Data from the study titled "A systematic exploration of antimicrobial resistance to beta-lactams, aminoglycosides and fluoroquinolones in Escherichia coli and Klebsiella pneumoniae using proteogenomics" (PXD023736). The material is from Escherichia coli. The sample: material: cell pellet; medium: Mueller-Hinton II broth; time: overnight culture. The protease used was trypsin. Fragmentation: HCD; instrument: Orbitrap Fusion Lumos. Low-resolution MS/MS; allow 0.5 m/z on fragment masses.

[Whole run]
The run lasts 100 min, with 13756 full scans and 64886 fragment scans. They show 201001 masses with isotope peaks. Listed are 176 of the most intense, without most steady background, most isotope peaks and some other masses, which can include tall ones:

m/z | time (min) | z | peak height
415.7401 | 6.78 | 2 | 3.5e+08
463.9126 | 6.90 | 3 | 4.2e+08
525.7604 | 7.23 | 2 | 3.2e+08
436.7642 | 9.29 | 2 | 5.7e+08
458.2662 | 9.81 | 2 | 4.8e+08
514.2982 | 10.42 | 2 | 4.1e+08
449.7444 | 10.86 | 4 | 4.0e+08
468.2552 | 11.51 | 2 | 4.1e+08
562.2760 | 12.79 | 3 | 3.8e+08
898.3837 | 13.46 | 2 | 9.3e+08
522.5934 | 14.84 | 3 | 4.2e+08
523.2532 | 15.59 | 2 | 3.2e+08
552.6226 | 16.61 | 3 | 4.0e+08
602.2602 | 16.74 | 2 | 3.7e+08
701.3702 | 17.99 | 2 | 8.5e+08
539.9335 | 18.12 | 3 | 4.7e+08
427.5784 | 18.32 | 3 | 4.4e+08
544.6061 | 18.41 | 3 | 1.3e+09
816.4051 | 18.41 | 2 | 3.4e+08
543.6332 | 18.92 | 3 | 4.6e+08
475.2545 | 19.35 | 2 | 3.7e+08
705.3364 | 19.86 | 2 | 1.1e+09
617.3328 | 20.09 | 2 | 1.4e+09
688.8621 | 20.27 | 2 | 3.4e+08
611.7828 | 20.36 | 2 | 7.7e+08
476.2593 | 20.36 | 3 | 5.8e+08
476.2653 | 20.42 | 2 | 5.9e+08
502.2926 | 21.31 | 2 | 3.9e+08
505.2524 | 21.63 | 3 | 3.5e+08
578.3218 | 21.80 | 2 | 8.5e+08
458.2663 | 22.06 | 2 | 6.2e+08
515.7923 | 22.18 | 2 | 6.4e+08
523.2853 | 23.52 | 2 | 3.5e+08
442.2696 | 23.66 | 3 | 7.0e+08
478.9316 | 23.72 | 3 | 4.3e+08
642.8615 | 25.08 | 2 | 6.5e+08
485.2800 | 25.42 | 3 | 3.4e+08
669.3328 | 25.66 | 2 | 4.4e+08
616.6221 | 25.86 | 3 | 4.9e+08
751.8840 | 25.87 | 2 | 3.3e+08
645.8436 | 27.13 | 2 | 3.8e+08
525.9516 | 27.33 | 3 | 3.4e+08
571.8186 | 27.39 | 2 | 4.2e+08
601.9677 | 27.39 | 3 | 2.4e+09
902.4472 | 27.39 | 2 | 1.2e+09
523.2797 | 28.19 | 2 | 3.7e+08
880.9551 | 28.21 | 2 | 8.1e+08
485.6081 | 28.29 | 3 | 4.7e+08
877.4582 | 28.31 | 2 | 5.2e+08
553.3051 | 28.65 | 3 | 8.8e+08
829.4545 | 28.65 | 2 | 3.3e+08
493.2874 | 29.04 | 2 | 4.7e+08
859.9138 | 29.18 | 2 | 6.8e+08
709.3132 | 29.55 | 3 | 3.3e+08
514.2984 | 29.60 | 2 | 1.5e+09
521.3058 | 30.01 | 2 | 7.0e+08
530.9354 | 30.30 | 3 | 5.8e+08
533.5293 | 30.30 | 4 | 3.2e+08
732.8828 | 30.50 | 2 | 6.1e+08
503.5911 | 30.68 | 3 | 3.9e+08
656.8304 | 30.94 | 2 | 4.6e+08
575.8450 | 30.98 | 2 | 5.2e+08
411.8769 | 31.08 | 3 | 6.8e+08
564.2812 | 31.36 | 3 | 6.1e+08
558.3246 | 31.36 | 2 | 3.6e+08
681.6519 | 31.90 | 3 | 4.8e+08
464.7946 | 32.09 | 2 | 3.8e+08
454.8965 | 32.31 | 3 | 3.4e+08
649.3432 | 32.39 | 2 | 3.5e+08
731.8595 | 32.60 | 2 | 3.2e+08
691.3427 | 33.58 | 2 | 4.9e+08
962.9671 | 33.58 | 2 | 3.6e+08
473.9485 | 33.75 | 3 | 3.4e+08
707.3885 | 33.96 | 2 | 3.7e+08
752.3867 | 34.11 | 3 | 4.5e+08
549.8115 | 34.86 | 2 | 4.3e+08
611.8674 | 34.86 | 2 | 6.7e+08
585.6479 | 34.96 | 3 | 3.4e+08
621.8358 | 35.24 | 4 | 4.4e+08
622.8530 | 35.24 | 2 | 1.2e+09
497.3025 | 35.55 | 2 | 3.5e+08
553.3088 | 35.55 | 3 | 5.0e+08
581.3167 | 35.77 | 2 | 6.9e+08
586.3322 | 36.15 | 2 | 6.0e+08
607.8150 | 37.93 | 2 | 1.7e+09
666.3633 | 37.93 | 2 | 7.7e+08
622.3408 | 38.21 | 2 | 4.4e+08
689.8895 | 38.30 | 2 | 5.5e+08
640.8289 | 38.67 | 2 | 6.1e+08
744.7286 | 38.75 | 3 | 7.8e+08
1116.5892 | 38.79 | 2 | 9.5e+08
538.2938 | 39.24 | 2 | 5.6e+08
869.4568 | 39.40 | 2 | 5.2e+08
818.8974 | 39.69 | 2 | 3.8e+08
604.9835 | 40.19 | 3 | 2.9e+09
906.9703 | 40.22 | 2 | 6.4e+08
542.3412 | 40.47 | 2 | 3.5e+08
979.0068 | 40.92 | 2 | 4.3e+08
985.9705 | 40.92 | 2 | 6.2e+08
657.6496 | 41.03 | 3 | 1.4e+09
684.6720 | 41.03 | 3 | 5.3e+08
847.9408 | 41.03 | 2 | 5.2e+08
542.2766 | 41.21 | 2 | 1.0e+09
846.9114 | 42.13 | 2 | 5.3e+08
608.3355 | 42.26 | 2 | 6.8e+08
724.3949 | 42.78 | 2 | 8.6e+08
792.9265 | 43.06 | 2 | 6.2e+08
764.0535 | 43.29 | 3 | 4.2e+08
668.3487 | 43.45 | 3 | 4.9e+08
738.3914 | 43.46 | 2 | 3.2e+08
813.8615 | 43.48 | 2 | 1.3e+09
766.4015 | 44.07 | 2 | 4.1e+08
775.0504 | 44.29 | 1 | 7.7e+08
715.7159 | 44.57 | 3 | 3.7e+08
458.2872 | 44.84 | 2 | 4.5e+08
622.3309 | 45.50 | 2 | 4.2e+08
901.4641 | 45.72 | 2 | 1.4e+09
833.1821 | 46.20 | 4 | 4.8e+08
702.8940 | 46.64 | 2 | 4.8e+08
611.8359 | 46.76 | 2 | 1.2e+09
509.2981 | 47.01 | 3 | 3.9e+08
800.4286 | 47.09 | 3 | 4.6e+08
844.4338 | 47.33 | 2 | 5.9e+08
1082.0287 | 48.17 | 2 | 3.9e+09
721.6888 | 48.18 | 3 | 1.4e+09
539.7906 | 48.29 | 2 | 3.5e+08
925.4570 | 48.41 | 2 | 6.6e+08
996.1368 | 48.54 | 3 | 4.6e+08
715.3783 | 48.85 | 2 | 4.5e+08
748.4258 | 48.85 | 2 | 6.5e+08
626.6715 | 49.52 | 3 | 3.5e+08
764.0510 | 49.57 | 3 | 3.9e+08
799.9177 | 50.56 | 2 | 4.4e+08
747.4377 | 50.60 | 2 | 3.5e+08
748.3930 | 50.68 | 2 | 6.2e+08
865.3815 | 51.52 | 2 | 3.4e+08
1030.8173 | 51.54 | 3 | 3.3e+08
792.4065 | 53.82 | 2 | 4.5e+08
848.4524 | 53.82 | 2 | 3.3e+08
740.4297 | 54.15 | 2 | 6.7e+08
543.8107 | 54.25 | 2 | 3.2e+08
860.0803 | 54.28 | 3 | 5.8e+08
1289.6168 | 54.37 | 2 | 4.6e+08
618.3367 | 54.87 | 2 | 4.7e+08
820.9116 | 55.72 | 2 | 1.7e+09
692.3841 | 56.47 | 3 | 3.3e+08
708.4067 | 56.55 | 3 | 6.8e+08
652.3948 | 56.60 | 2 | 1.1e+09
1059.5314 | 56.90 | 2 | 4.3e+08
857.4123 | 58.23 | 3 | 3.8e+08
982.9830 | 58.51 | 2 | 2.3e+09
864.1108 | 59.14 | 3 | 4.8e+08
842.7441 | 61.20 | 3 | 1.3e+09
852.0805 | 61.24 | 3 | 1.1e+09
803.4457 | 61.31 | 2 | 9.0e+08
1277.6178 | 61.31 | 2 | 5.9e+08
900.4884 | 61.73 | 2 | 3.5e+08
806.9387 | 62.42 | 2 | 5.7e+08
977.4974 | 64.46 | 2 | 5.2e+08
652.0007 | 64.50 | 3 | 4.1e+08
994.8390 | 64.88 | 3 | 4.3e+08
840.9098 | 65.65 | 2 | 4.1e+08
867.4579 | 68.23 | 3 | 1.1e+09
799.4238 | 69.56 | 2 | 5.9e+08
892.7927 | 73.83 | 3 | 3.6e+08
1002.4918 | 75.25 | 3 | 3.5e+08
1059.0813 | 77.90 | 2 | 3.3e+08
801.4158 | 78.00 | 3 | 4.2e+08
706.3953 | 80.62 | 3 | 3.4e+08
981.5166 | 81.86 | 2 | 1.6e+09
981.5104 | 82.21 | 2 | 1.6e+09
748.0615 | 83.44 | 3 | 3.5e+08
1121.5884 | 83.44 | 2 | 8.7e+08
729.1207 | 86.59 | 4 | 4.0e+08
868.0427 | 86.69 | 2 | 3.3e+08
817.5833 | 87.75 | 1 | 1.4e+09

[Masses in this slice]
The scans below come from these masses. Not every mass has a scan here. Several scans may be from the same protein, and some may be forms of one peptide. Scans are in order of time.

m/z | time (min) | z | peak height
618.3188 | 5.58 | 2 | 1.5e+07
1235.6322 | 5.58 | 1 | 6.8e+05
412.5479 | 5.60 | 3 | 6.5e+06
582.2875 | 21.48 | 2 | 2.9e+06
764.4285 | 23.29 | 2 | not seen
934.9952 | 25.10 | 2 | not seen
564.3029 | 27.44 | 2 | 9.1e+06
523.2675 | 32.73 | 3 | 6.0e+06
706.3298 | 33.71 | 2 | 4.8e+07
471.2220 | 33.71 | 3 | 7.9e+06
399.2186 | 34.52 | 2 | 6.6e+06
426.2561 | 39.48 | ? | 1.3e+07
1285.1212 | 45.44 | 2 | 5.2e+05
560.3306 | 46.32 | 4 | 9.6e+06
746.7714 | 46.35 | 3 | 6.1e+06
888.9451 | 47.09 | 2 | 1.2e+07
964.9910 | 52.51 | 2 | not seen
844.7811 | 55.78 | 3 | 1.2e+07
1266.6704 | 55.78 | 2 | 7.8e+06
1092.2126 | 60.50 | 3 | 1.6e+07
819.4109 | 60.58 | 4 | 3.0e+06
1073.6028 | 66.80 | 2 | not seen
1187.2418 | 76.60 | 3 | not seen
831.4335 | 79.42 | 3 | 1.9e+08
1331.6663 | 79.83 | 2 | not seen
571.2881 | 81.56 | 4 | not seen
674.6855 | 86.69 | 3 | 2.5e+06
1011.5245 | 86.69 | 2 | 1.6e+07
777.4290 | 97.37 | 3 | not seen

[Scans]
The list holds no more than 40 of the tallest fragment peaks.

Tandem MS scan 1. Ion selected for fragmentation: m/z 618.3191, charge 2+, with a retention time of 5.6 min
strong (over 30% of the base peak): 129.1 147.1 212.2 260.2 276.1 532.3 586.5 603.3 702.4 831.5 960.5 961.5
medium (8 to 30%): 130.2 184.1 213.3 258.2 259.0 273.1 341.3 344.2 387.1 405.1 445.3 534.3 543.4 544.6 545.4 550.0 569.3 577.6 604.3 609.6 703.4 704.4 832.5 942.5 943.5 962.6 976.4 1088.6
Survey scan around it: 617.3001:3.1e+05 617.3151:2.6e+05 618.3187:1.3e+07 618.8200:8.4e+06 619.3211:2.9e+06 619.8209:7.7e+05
Peak labels: y1-H2O 129.1 | y1 147.1 | b2-NH3 259.0 | y2 260.2 | b2 276.1 | b3-H2O 387.1 | b3 405.1 | y4 445.3 | y5 532.3 | b4 534.3 | y6 603.3 | y6 isotope 604.3 | prec-H2O++ 609.6 | y7 702.4 | y7 isotope 703.4 | y8 831.5 | y8 isotope 832.5 | y9-H2O 942.5 | y9 960.5 | y9 isotope 961.5 | b9 976.4 | y10 1088.6
Peptide call: M(ox)KEEVASGQIK 0.99

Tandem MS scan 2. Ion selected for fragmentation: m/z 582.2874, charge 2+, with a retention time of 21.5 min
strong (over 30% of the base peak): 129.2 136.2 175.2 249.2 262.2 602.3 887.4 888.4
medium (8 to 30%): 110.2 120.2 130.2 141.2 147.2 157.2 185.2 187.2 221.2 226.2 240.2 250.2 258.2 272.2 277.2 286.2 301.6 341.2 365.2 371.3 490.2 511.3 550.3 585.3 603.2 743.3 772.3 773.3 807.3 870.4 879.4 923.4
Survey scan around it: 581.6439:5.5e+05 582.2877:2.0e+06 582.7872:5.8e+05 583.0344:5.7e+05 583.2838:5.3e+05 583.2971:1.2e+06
Peak labels: y1 175.2 | a2 249.2 | y2 262.2 | b2 277.2 | y5-H2O 585.3 | y5 603.2 | y7 773.3 | y8-NH3 870.4 | y8 887.4 | y8 isotope 888.4
Peptide call: YLNGIPEDSR 0.99

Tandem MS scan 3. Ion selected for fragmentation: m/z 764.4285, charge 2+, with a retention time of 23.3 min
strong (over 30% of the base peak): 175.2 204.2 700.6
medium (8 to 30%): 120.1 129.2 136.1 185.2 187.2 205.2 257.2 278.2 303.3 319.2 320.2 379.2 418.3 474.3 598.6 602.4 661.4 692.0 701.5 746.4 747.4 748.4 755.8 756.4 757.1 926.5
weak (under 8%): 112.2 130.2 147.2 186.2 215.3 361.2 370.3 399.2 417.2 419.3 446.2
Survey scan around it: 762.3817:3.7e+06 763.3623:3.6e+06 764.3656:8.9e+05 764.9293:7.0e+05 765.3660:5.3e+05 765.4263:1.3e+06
Peak labels: a1 or y1-H2O 129.2 | y1 147.2 | b3 399.2 | b10++ 598.6 | y5 602.4 | b8 926.5
Peptide call: RLEEGLVELRGEK 0.85

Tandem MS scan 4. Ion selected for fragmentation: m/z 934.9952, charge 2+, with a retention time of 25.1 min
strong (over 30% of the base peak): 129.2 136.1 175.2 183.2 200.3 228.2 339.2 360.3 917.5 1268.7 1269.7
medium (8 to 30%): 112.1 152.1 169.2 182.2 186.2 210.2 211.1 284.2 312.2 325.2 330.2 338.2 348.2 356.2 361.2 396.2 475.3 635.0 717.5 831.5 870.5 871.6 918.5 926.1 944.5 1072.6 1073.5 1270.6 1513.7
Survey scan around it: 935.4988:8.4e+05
Peak labels: y1 175.2 | a2 200.3 | b2-H2O 210.2 | b2 228.2 | b3-H2O 338.2 | b3-NH3 339.2 | b3 356.2 | y3 360.3 | y3 isotope 361.2 | b4-NH3 396.2 | y4 475.3 | y11++ 635.0 | y6 717.5 | y7 831.5 | prec-H2O++ 926.1 | y8 944.5 | y9 1072.6 | y9 isotope 1073.5 | y11 1268.7 | y11 isotope 1269.7 | y14 1513.7
Peptide call: QVQGSTPVQLNLEN(deam)GKR 0.98

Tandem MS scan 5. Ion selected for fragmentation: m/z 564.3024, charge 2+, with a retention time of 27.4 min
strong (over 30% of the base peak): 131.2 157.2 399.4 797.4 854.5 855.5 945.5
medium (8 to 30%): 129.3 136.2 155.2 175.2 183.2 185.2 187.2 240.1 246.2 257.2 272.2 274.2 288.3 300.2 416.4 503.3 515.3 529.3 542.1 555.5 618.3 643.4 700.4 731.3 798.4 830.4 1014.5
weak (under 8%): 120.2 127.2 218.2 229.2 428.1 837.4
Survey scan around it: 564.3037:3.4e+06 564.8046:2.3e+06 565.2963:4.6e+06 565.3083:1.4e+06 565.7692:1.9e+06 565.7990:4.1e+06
Peak labels: y1-H2O 157.2 | y1 175.2 | a2 246.2 | b2 274.2 | y2 288.3 | y7++ 399.4 | y3 416.4 | b4 428.1 | y4 529.3 | prec-H2O++ 555.5 | y5 643.4 | y6 700.4 | y7 797.4 | y7 isotope 798.4 | y8-NH3 837.4 | y8 854.5 | y8 isotope 855.5 | y9 1014.5
Peptide call: LC(cam)GPGNIQIR 0.99

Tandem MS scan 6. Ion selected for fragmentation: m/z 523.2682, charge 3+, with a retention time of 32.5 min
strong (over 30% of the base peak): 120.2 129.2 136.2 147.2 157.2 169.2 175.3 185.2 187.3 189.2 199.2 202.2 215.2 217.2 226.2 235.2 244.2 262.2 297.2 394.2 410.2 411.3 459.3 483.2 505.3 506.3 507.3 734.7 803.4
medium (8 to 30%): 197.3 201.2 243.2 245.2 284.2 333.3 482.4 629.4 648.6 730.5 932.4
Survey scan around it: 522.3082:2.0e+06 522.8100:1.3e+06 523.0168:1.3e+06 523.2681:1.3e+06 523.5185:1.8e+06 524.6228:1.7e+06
Peak labels: no assignments
Peptide call: unidentified

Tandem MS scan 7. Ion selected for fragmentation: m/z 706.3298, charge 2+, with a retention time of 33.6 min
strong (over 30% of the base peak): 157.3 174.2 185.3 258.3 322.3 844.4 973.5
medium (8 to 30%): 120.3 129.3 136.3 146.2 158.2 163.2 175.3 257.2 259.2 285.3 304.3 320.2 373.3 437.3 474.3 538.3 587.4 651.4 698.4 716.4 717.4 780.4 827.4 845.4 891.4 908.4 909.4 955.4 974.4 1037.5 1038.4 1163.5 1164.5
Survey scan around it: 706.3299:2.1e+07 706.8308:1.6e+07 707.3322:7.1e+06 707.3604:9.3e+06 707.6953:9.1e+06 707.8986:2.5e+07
Peak labels: a2 157.3 | b2 185.3 | y2-H2O 304.3 | y2 322.3 | y3 437.3 | y4 538.3 | y5 651.4 | y6 780.4 | y7-NH3 891.4 | y7 908.4 | y7 isotope 909.4 | y8 1037.5 | y8 isotope 1038.4
Peptide call: AIW(kyn)EQELTDM(ox)R 0.90

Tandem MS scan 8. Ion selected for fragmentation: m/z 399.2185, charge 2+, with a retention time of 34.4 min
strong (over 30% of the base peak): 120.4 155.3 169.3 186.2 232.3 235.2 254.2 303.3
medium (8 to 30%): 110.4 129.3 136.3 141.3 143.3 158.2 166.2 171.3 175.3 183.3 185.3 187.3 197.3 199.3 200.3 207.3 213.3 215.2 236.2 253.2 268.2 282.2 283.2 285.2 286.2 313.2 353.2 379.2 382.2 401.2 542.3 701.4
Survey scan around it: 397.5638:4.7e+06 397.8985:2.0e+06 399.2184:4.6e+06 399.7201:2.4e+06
Peak labels: no assignments
Peptide call: unassigned

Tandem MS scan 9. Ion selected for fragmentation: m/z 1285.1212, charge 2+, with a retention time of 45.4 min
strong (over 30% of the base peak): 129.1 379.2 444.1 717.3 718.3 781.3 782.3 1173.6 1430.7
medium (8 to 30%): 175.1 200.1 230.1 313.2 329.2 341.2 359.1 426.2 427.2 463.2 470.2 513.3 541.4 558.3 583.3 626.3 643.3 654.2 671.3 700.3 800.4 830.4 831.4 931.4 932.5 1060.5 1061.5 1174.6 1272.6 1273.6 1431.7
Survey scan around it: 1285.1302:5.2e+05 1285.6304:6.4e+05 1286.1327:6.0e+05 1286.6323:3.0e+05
Peak labels: y1 175.1 | b2 200.1 | b3 329.2 | b4-H2O 426.2 | b4 444.1 | b5-NH3 541.4 | b5 558.3 | a6 643.3 | b6-NH3 654.2 | b6 671.3 | y6 781.3 | b7 800.4
Peptide call: AKEDNIEM(ox)QGTVLETLPNTM(ox)FR 0.90

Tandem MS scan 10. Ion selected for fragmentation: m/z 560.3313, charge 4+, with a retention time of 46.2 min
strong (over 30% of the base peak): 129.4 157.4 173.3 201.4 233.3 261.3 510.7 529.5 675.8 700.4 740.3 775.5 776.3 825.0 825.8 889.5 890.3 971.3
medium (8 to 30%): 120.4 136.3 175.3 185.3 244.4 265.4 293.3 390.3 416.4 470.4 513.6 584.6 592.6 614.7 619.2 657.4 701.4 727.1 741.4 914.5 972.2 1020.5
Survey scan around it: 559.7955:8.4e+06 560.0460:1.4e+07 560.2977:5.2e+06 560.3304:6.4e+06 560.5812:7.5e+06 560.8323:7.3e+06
Peak labels: Y immonium 136.3 | y1-H2O 157.4 | a2 173.3 | y1 175.3 | b2 201.4 | y4++ 265.4 | y3 416.4 | y4 529.5 | y11++ 619.2 | y12++ 675.8 | y13++ 740.3 | y14++ 775.5 | y15++ 825.0 | b8 or y16++ 889.5 | y17++ 971.3
Peptide call: TVPYEVAEIRPQVGGIIIKR 0.99

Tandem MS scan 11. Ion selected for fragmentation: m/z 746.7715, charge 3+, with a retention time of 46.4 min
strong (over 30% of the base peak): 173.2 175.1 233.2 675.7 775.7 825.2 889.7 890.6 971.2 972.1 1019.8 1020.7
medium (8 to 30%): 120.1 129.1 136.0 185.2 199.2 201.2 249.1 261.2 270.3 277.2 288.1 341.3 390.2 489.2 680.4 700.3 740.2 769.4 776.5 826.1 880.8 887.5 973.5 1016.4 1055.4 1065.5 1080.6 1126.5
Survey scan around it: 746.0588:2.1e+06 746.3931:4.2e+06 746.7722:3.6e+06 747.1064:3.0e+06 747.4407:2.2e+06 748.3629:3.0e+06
The same neutral mass as scan 10, at another charge and at about the same time. The peaks in common include scan 10's b2, y1, y12++, y13++, y14++, y15++ and y17++.
Peak labels: Y immonium 136.0 | a2 173.2 | y1 175.1 | b2 201.2 | a3 270.3 | y12++ 675.7 | y18+++ 680.4 | y13++ 740.2 | y14++ 775.7 | y15++ 825.2 | y16++ 889.7 | y17++ 971.2 | y18++ 1019.8 | y10 1080.6
Peptide call: TVPYEVAEIRPQVGGIIIKR 0.90

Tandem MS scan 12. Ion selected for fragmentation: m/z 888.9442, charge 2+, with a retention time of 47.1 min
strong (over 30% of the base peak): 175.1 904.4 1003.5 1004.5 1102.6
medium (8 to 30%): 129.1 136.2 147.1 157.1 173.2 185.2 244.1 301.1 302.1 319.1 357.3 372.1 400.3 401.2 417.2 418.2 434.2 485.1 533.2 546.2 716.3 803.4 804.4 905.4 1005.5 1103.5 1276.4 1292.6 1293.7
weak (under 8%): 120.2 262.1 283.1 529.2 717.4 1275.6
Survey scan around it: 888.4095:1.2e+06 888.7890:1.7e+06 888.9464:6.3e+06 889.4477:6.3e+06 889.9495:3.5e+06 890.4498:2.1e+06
Peak labels: a2 157.1 | y1 175.1 | b2 185.2 | b4 357.3 | y4-NH3 401.2 | y4 418.2 | b5 485.1 | y5-NH3 529.2 | y5 546.2 | y7 716.3 | y7 isotope 717.4 | y8 803.4 | y8 isotope 804.4 | y9 904.4 | y9 isotope 905.4 | y10 1003.5 | y10 isotope 1004.5 | y11 1102.6 | y11 isotope 1103.5 | y12-NH3 1275.6 | y12 1292.6 | y12 isotope 1293.7
Peptide call: AIGDQW(kyn)VVTSGLQAGDR 0.90

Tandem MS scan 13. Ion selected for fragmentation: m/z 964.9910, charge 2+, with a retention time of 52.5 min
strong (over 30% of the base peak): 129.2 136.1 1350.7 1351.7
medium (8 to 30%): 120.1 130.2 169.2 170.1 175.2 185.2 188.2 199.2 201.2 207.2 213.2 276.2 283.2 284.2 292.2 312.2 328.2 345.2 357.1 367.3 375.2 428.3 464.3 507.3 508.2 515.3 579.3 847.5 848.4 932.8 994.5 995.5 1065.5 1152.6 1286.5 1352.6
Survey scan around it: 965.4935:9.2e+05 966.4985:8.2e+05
Peak labels: F immonium 120.1 | Y immonium 136.1 | y1 175.2 | a2 207.2 | b3-H2O 345.2 | b4 464.3 | y4 507.3 | b5 579.3 | y8 847.5 | y16++ 848.4 | y9 994.5 | y9 isotope 995.5 | y10 1065.5 | y11 1152.6 | y13 1350.7 | y13 isotope 1351.7
Peptide call: AYKTDPTSAFGGIIAFNR 0.90

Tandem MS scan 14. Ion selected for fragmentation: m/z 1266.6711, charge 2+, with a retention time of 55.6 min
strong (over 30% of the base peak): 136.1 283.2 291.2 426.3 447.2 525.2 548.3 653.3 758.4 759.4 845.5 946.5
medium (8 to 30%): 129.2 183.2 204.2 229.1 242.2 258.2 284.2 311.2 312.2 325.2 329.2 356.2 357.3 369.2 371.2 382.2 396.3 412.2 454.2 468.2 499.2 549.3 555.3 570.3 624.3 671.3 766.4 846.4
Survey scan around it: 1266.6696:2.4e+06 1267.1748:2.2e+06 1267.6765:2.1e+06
Peak labels: Y immonium 136.1 | y2 204.2 | b3 242.2 | y3 291.2 | b4 371.2 | y5 447.2 | b5 499.2 | y6 548.3 | y6 isotope 549.3 | b6 570.3 | b7-H2O 653.3 | b7 671.3 | y8 758.4 | y8 isotope 759.4 | b8-H2O 766.4 | y9 845.5 | y9 isotope 846.4 | y10 946.5
Peptide call: AAVEQATINLQYANVTSPITGVSGK 0.99

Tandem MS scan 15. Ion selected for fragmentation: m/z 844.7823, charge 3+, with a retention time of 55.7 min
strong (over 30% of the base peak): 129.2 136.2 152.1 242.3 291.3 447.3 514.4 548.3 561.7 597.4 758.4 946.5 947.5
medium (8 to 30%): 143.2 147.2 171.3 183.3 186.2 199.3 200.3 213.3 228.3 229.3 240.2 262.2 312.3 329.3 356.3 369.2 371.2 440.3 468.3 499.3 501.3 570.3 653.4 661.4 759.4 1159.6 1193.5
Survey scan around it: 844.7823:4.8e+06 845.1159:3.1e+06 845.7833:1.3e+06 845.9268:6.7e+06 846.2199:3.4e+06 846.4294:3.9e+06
The same neutral mass as scan 14, at another charge and at about the same time. Recurring here: scan 14's b4, b5, b6, y3, y5, y6, y8 and y10.
Peak labels: Y immonium 136.2 | b2 143.2 | y1 147.2 | y2-H2O or b4++ 186.2 | b3 242.3 | y3 291.3 | b4 371.2 | y5 447.3 | b5 499.3 | y6 548.3 | b6 570.3 | b7-H2O 653.4 | y7 661.4 | y8 758.4 | y8 isotope 759.4 | y10 946.5 | y10 isotope 947.5 | y12 1159.6 | b24++ 1193.5
Peptide call: AAVEQATINLQYANVTSPITGVSGK 0.99

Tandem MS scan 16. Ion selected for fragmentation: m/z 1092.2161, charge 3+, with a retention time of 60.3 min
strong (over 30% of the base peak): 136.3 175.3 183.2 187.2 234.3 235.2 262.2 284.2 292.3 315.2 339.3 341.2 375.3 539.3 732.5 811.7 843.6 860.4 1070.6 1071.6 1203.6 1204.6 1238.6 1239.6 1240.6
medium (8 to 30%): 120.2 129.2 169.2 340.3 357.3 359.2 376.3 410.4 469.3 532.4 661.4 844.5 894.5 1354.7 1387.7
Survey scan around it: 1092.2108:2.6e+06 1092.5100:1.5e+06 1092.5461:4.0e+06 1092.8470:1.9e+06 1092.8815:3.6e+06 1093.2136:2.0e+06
Peak labels: F immonium 120.2 | y1-H2O 129.2 | Y immonium 136.3 | a2 234.3 | b2 262.2 | b3-H2O 357.3 | b3 375.3 | y5 532.4 | y6 661.4 | y7 732.5 | y8 860.4 | y10 1070.6 | y10 isotope 1071.6 | y12 1238.6 | b13-NH3 1387.7
Peptide call: NFIEGDKVNQGDSLYQIDPAPLQAELNSAK 0.90

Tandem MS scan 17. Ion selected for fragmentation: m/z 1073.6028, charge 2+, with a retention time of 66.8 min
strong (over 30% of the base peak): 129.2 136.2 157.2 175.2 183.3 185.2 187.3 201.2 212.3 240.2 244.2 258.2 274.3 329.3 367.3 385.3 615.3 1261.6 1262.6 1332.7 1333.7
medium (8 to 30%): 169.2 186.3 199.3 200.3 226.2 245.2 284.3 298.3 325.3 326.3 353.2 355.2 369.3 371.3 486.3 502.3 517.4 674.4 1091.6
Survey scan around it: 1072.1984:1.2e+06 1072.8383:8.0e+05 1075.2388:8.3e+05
Peak labels: a2 157.2 | y1 175.2 | b2 185.2 | b3 298.3 | b4-H2O 367.3 | b4 385.3 | y5 517.4 | y10 1091.6 | y12 1261.6 | y12 isotope 1262.6 | y13 1332.7 | y13 isotope 1333.7
Peptide call: ALLSVSDKAGIVEFAQALSAR 0.90

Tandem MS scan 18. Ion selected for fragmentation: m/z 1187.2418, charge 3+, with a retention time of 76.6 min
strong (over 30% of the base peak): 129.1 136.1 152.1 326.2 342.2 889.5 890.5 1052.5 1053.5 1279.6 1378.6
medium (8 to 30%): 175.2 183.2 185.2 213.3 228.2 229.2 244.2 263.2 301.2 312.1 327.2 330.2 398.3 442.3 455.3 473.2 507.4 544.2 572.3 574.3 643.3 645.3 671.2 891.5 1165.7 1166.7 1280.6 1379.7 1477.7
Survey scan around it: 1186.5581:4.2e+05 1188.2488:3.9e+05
Peak labels: Y immonium 136.1 | y1 175.2 | y2-H2O 228.2 | b5++ 244.2 | b3 301.2 | y5 574.3 | y6 645.3 | y8 889.5 | y8 isotope 890.5 | y9 1052.5 | y9 isotope 1053.5 | y10 1165.7 | y10 isotope 1166.7 | y11 1279.6 | y11 isotope 1280.6 | y12 1378.6 | y12 isotope 1379.7 | y13 1477.7
Peptide call: GQDDAIM(ox)EEHQIQPIDM(ox)VVVNLYPFAQTVAR 0.90

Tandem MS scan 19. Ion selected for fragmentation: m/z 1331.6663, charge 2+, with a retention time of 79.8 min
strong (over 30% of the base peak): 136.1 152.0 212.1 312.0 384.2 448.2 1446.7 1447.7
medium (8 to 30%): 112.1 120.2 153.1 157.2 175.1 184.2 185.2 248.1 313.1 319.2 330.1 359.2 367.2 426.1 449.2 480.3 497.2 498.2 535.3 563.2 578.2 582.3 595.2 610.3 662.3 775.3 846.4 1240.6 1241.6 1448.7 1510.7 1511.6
Peak labels: F immonium 120.2 | Y immonium 136.1 | a2 or y1-H2O 157.2 | y1 175.1 | b2 185.2 | y3 319.2 | y4 448.2 | y4 isotope 449.2 | y5 563.2 | y6 662.3 | y7 775.3 | y8 846.4 | y14 1510.7 | y14 isotope 1511.6
Peptide call: AIFPNPNGDLLPGM(ox)YVTALVDEGSR 0.90

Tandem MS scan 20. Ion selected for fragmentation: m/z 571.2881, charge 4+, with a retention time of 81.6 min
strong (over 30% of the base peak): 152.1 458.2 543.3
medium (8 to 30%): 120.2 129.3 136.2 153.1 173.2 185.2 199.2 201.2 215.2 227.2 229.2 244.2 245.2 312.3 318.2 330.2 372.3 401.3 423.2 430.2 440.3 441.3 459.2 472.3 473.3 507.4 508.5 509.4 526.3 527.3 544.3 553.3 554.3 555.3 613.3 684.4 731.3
Peak labels: y3++ 173.2 | b2 185.2 | y11++ 543.3 | b7 684.4 | y7 731.3
Peptide call: LAVADDVIDNNGAPDAIASDVAR 0.90

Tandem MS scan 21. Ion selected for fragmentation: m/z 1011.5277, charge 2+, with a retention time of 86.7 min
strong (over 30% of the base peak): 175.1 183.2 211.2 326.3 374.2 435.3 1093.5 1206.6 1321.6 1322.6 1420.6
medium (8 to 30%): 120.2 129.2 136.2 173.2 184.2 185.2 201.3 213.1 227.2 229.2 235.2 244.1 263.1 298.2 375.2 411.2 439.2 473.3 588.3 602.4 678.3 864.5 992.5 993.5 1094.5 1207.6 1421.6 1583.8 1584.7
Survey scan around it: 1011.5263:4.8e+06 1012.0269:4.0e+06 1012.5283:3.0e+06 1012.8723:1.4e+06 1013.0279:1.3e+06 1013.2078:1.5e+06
Peak labels: F immonium 120.2 | Y immonium 136.2 | y1 175.1 | a2 201.3 | b2-H2O 211.2 | b2 229.2 | a3 298.2 | b3 326.3 | a4 411.2 | y3 435.3 | b4 439.2 | b5 602.4 | y5 678.3 | y7 864.5 | y8 992.5 | y8 isotope 993.5 | y9 1093.5 | y9 isotope 1094.5 | y10 1206.6 | y10 isotope 1207.6 | y11 1321.6 | y11 isotope 1322.6 | y12 1420.6 | y12 isotope 1421.6 | y13 1583.8 | y13 isotope 1584.7
Peptide call: LDPIYVDLTQSVQDFLR 0.99

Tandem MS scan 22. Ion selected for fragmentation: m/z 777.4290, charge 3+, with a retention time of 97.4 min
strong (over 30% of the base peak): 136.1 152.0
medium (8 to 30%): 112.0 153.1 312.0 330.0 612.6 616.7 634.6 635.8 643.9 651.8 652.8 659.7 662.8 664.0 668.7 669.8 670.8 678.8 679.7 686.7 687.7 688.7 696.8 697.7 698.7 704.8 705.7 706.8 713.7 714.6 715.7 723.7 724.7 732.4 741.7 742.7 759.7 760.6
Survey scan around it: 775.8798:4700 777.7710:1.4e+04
Peak labels: no assignments
Peptide call: unknown

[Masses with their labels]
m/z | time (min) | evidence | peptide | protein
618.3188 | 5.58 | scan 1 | M(ox)KEEVASGQIK | mdtE
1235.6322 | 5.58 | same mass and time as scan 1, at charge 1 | M(ox)KEEVASGQIK | mdtE
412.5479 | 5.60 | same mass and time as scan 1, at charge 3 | M(ox)KEEVASGQIK | mdtE
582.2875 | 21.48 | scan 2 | YLNGIPEDSR | gpr
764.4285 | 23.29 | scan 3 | RLEEGLVELRGEK | dcuA
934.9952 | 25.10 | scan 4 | QVQGSTPVQLNLEN(deam)GKR | mdtE
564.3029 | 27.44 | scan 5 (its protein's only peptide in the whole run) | LC(cam)GPGNIQIR | hyaF (rests on one peptide)
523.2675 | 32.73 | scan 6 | unassigned | -
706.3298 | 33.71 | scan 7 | AIW(kyn)EQELTDM(ox)R | aspC
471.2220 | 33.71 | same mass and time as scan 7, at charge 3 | AIW(kyn)EQELTDM(ox)R | aspC
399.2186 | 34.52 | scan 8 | unassigned | -
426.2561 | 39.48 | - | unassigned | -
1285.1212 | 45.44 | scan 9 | AKEDNIEM(ox)QGTVLETLPNTM(ox)FR | infA
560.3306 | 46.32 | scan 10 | TVPYEVAEIRPQVGGIIIKR | mdtE
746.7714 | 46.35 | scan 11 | TVPYEVAEIRPQVGGIIIKR | mdtE
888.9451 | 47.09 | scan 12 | AIGDQW(kyn)VVTSGLQAGDR | mdtE
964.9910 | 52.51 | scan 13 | AYKTDPTSAFGGIIAFNR | purH
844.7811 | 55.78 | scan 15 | AAVEQATINLQYANVTSPITGVSGK | mdtE
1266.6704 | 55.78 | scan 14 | AAVEQATINLQYANVTSPITGVSGK | mdtE
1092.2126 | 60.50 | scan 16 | NFIEGDKVNQGDSLYQIDPAPLQAELNSAK | mdtE
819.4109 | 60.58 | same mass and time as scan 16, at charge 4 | NFIEGDKVNQGDSLYQIDPAPLQAELNSAK | mdtE
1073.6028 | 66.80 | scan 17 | ALLSVSDKAGIVEFAQALSAR | purH
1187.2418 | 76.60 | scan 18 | GQDDAIM(ox)EEHQIQPIDM(ox)VVVNLYPFAQTVAR | purH
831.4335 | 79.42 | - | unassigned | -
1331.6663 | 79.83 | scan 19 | AIFPNPNGDLLPGM(ox)YVTALVDEGSR | mdtE
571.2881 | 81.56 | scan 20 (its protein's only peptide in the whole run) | LAVADDVIDNNGAPDAIASDVAR | coaE (rests on one peptide)
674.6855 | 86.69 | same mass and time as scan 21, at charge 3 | LDPIYVDLTQSVQDFLR | mdtE
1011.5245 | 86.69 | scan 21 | LDPIYVDLTQSVQDFLR | mdtE
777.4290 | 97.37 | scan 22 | unassigned | -

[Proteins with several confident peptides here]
- Scans 1, 4, 10, 11, 12, 14, 15, 16, 19 and 21: 8 peptides of Multidrug resistance protein MdtE (mdtE, P37636). These scans cover residues 56-105, 158-182, 205-249, 274-298 and 338-354 of its 385 residues.
- Scans 13, 17 and 18: 3 peptides of Bifunctional purine biosynthesis protein PurH (purH, Q8X611). These scans cover residues 10-30, 84-114 and 307-324 of its 529 residues.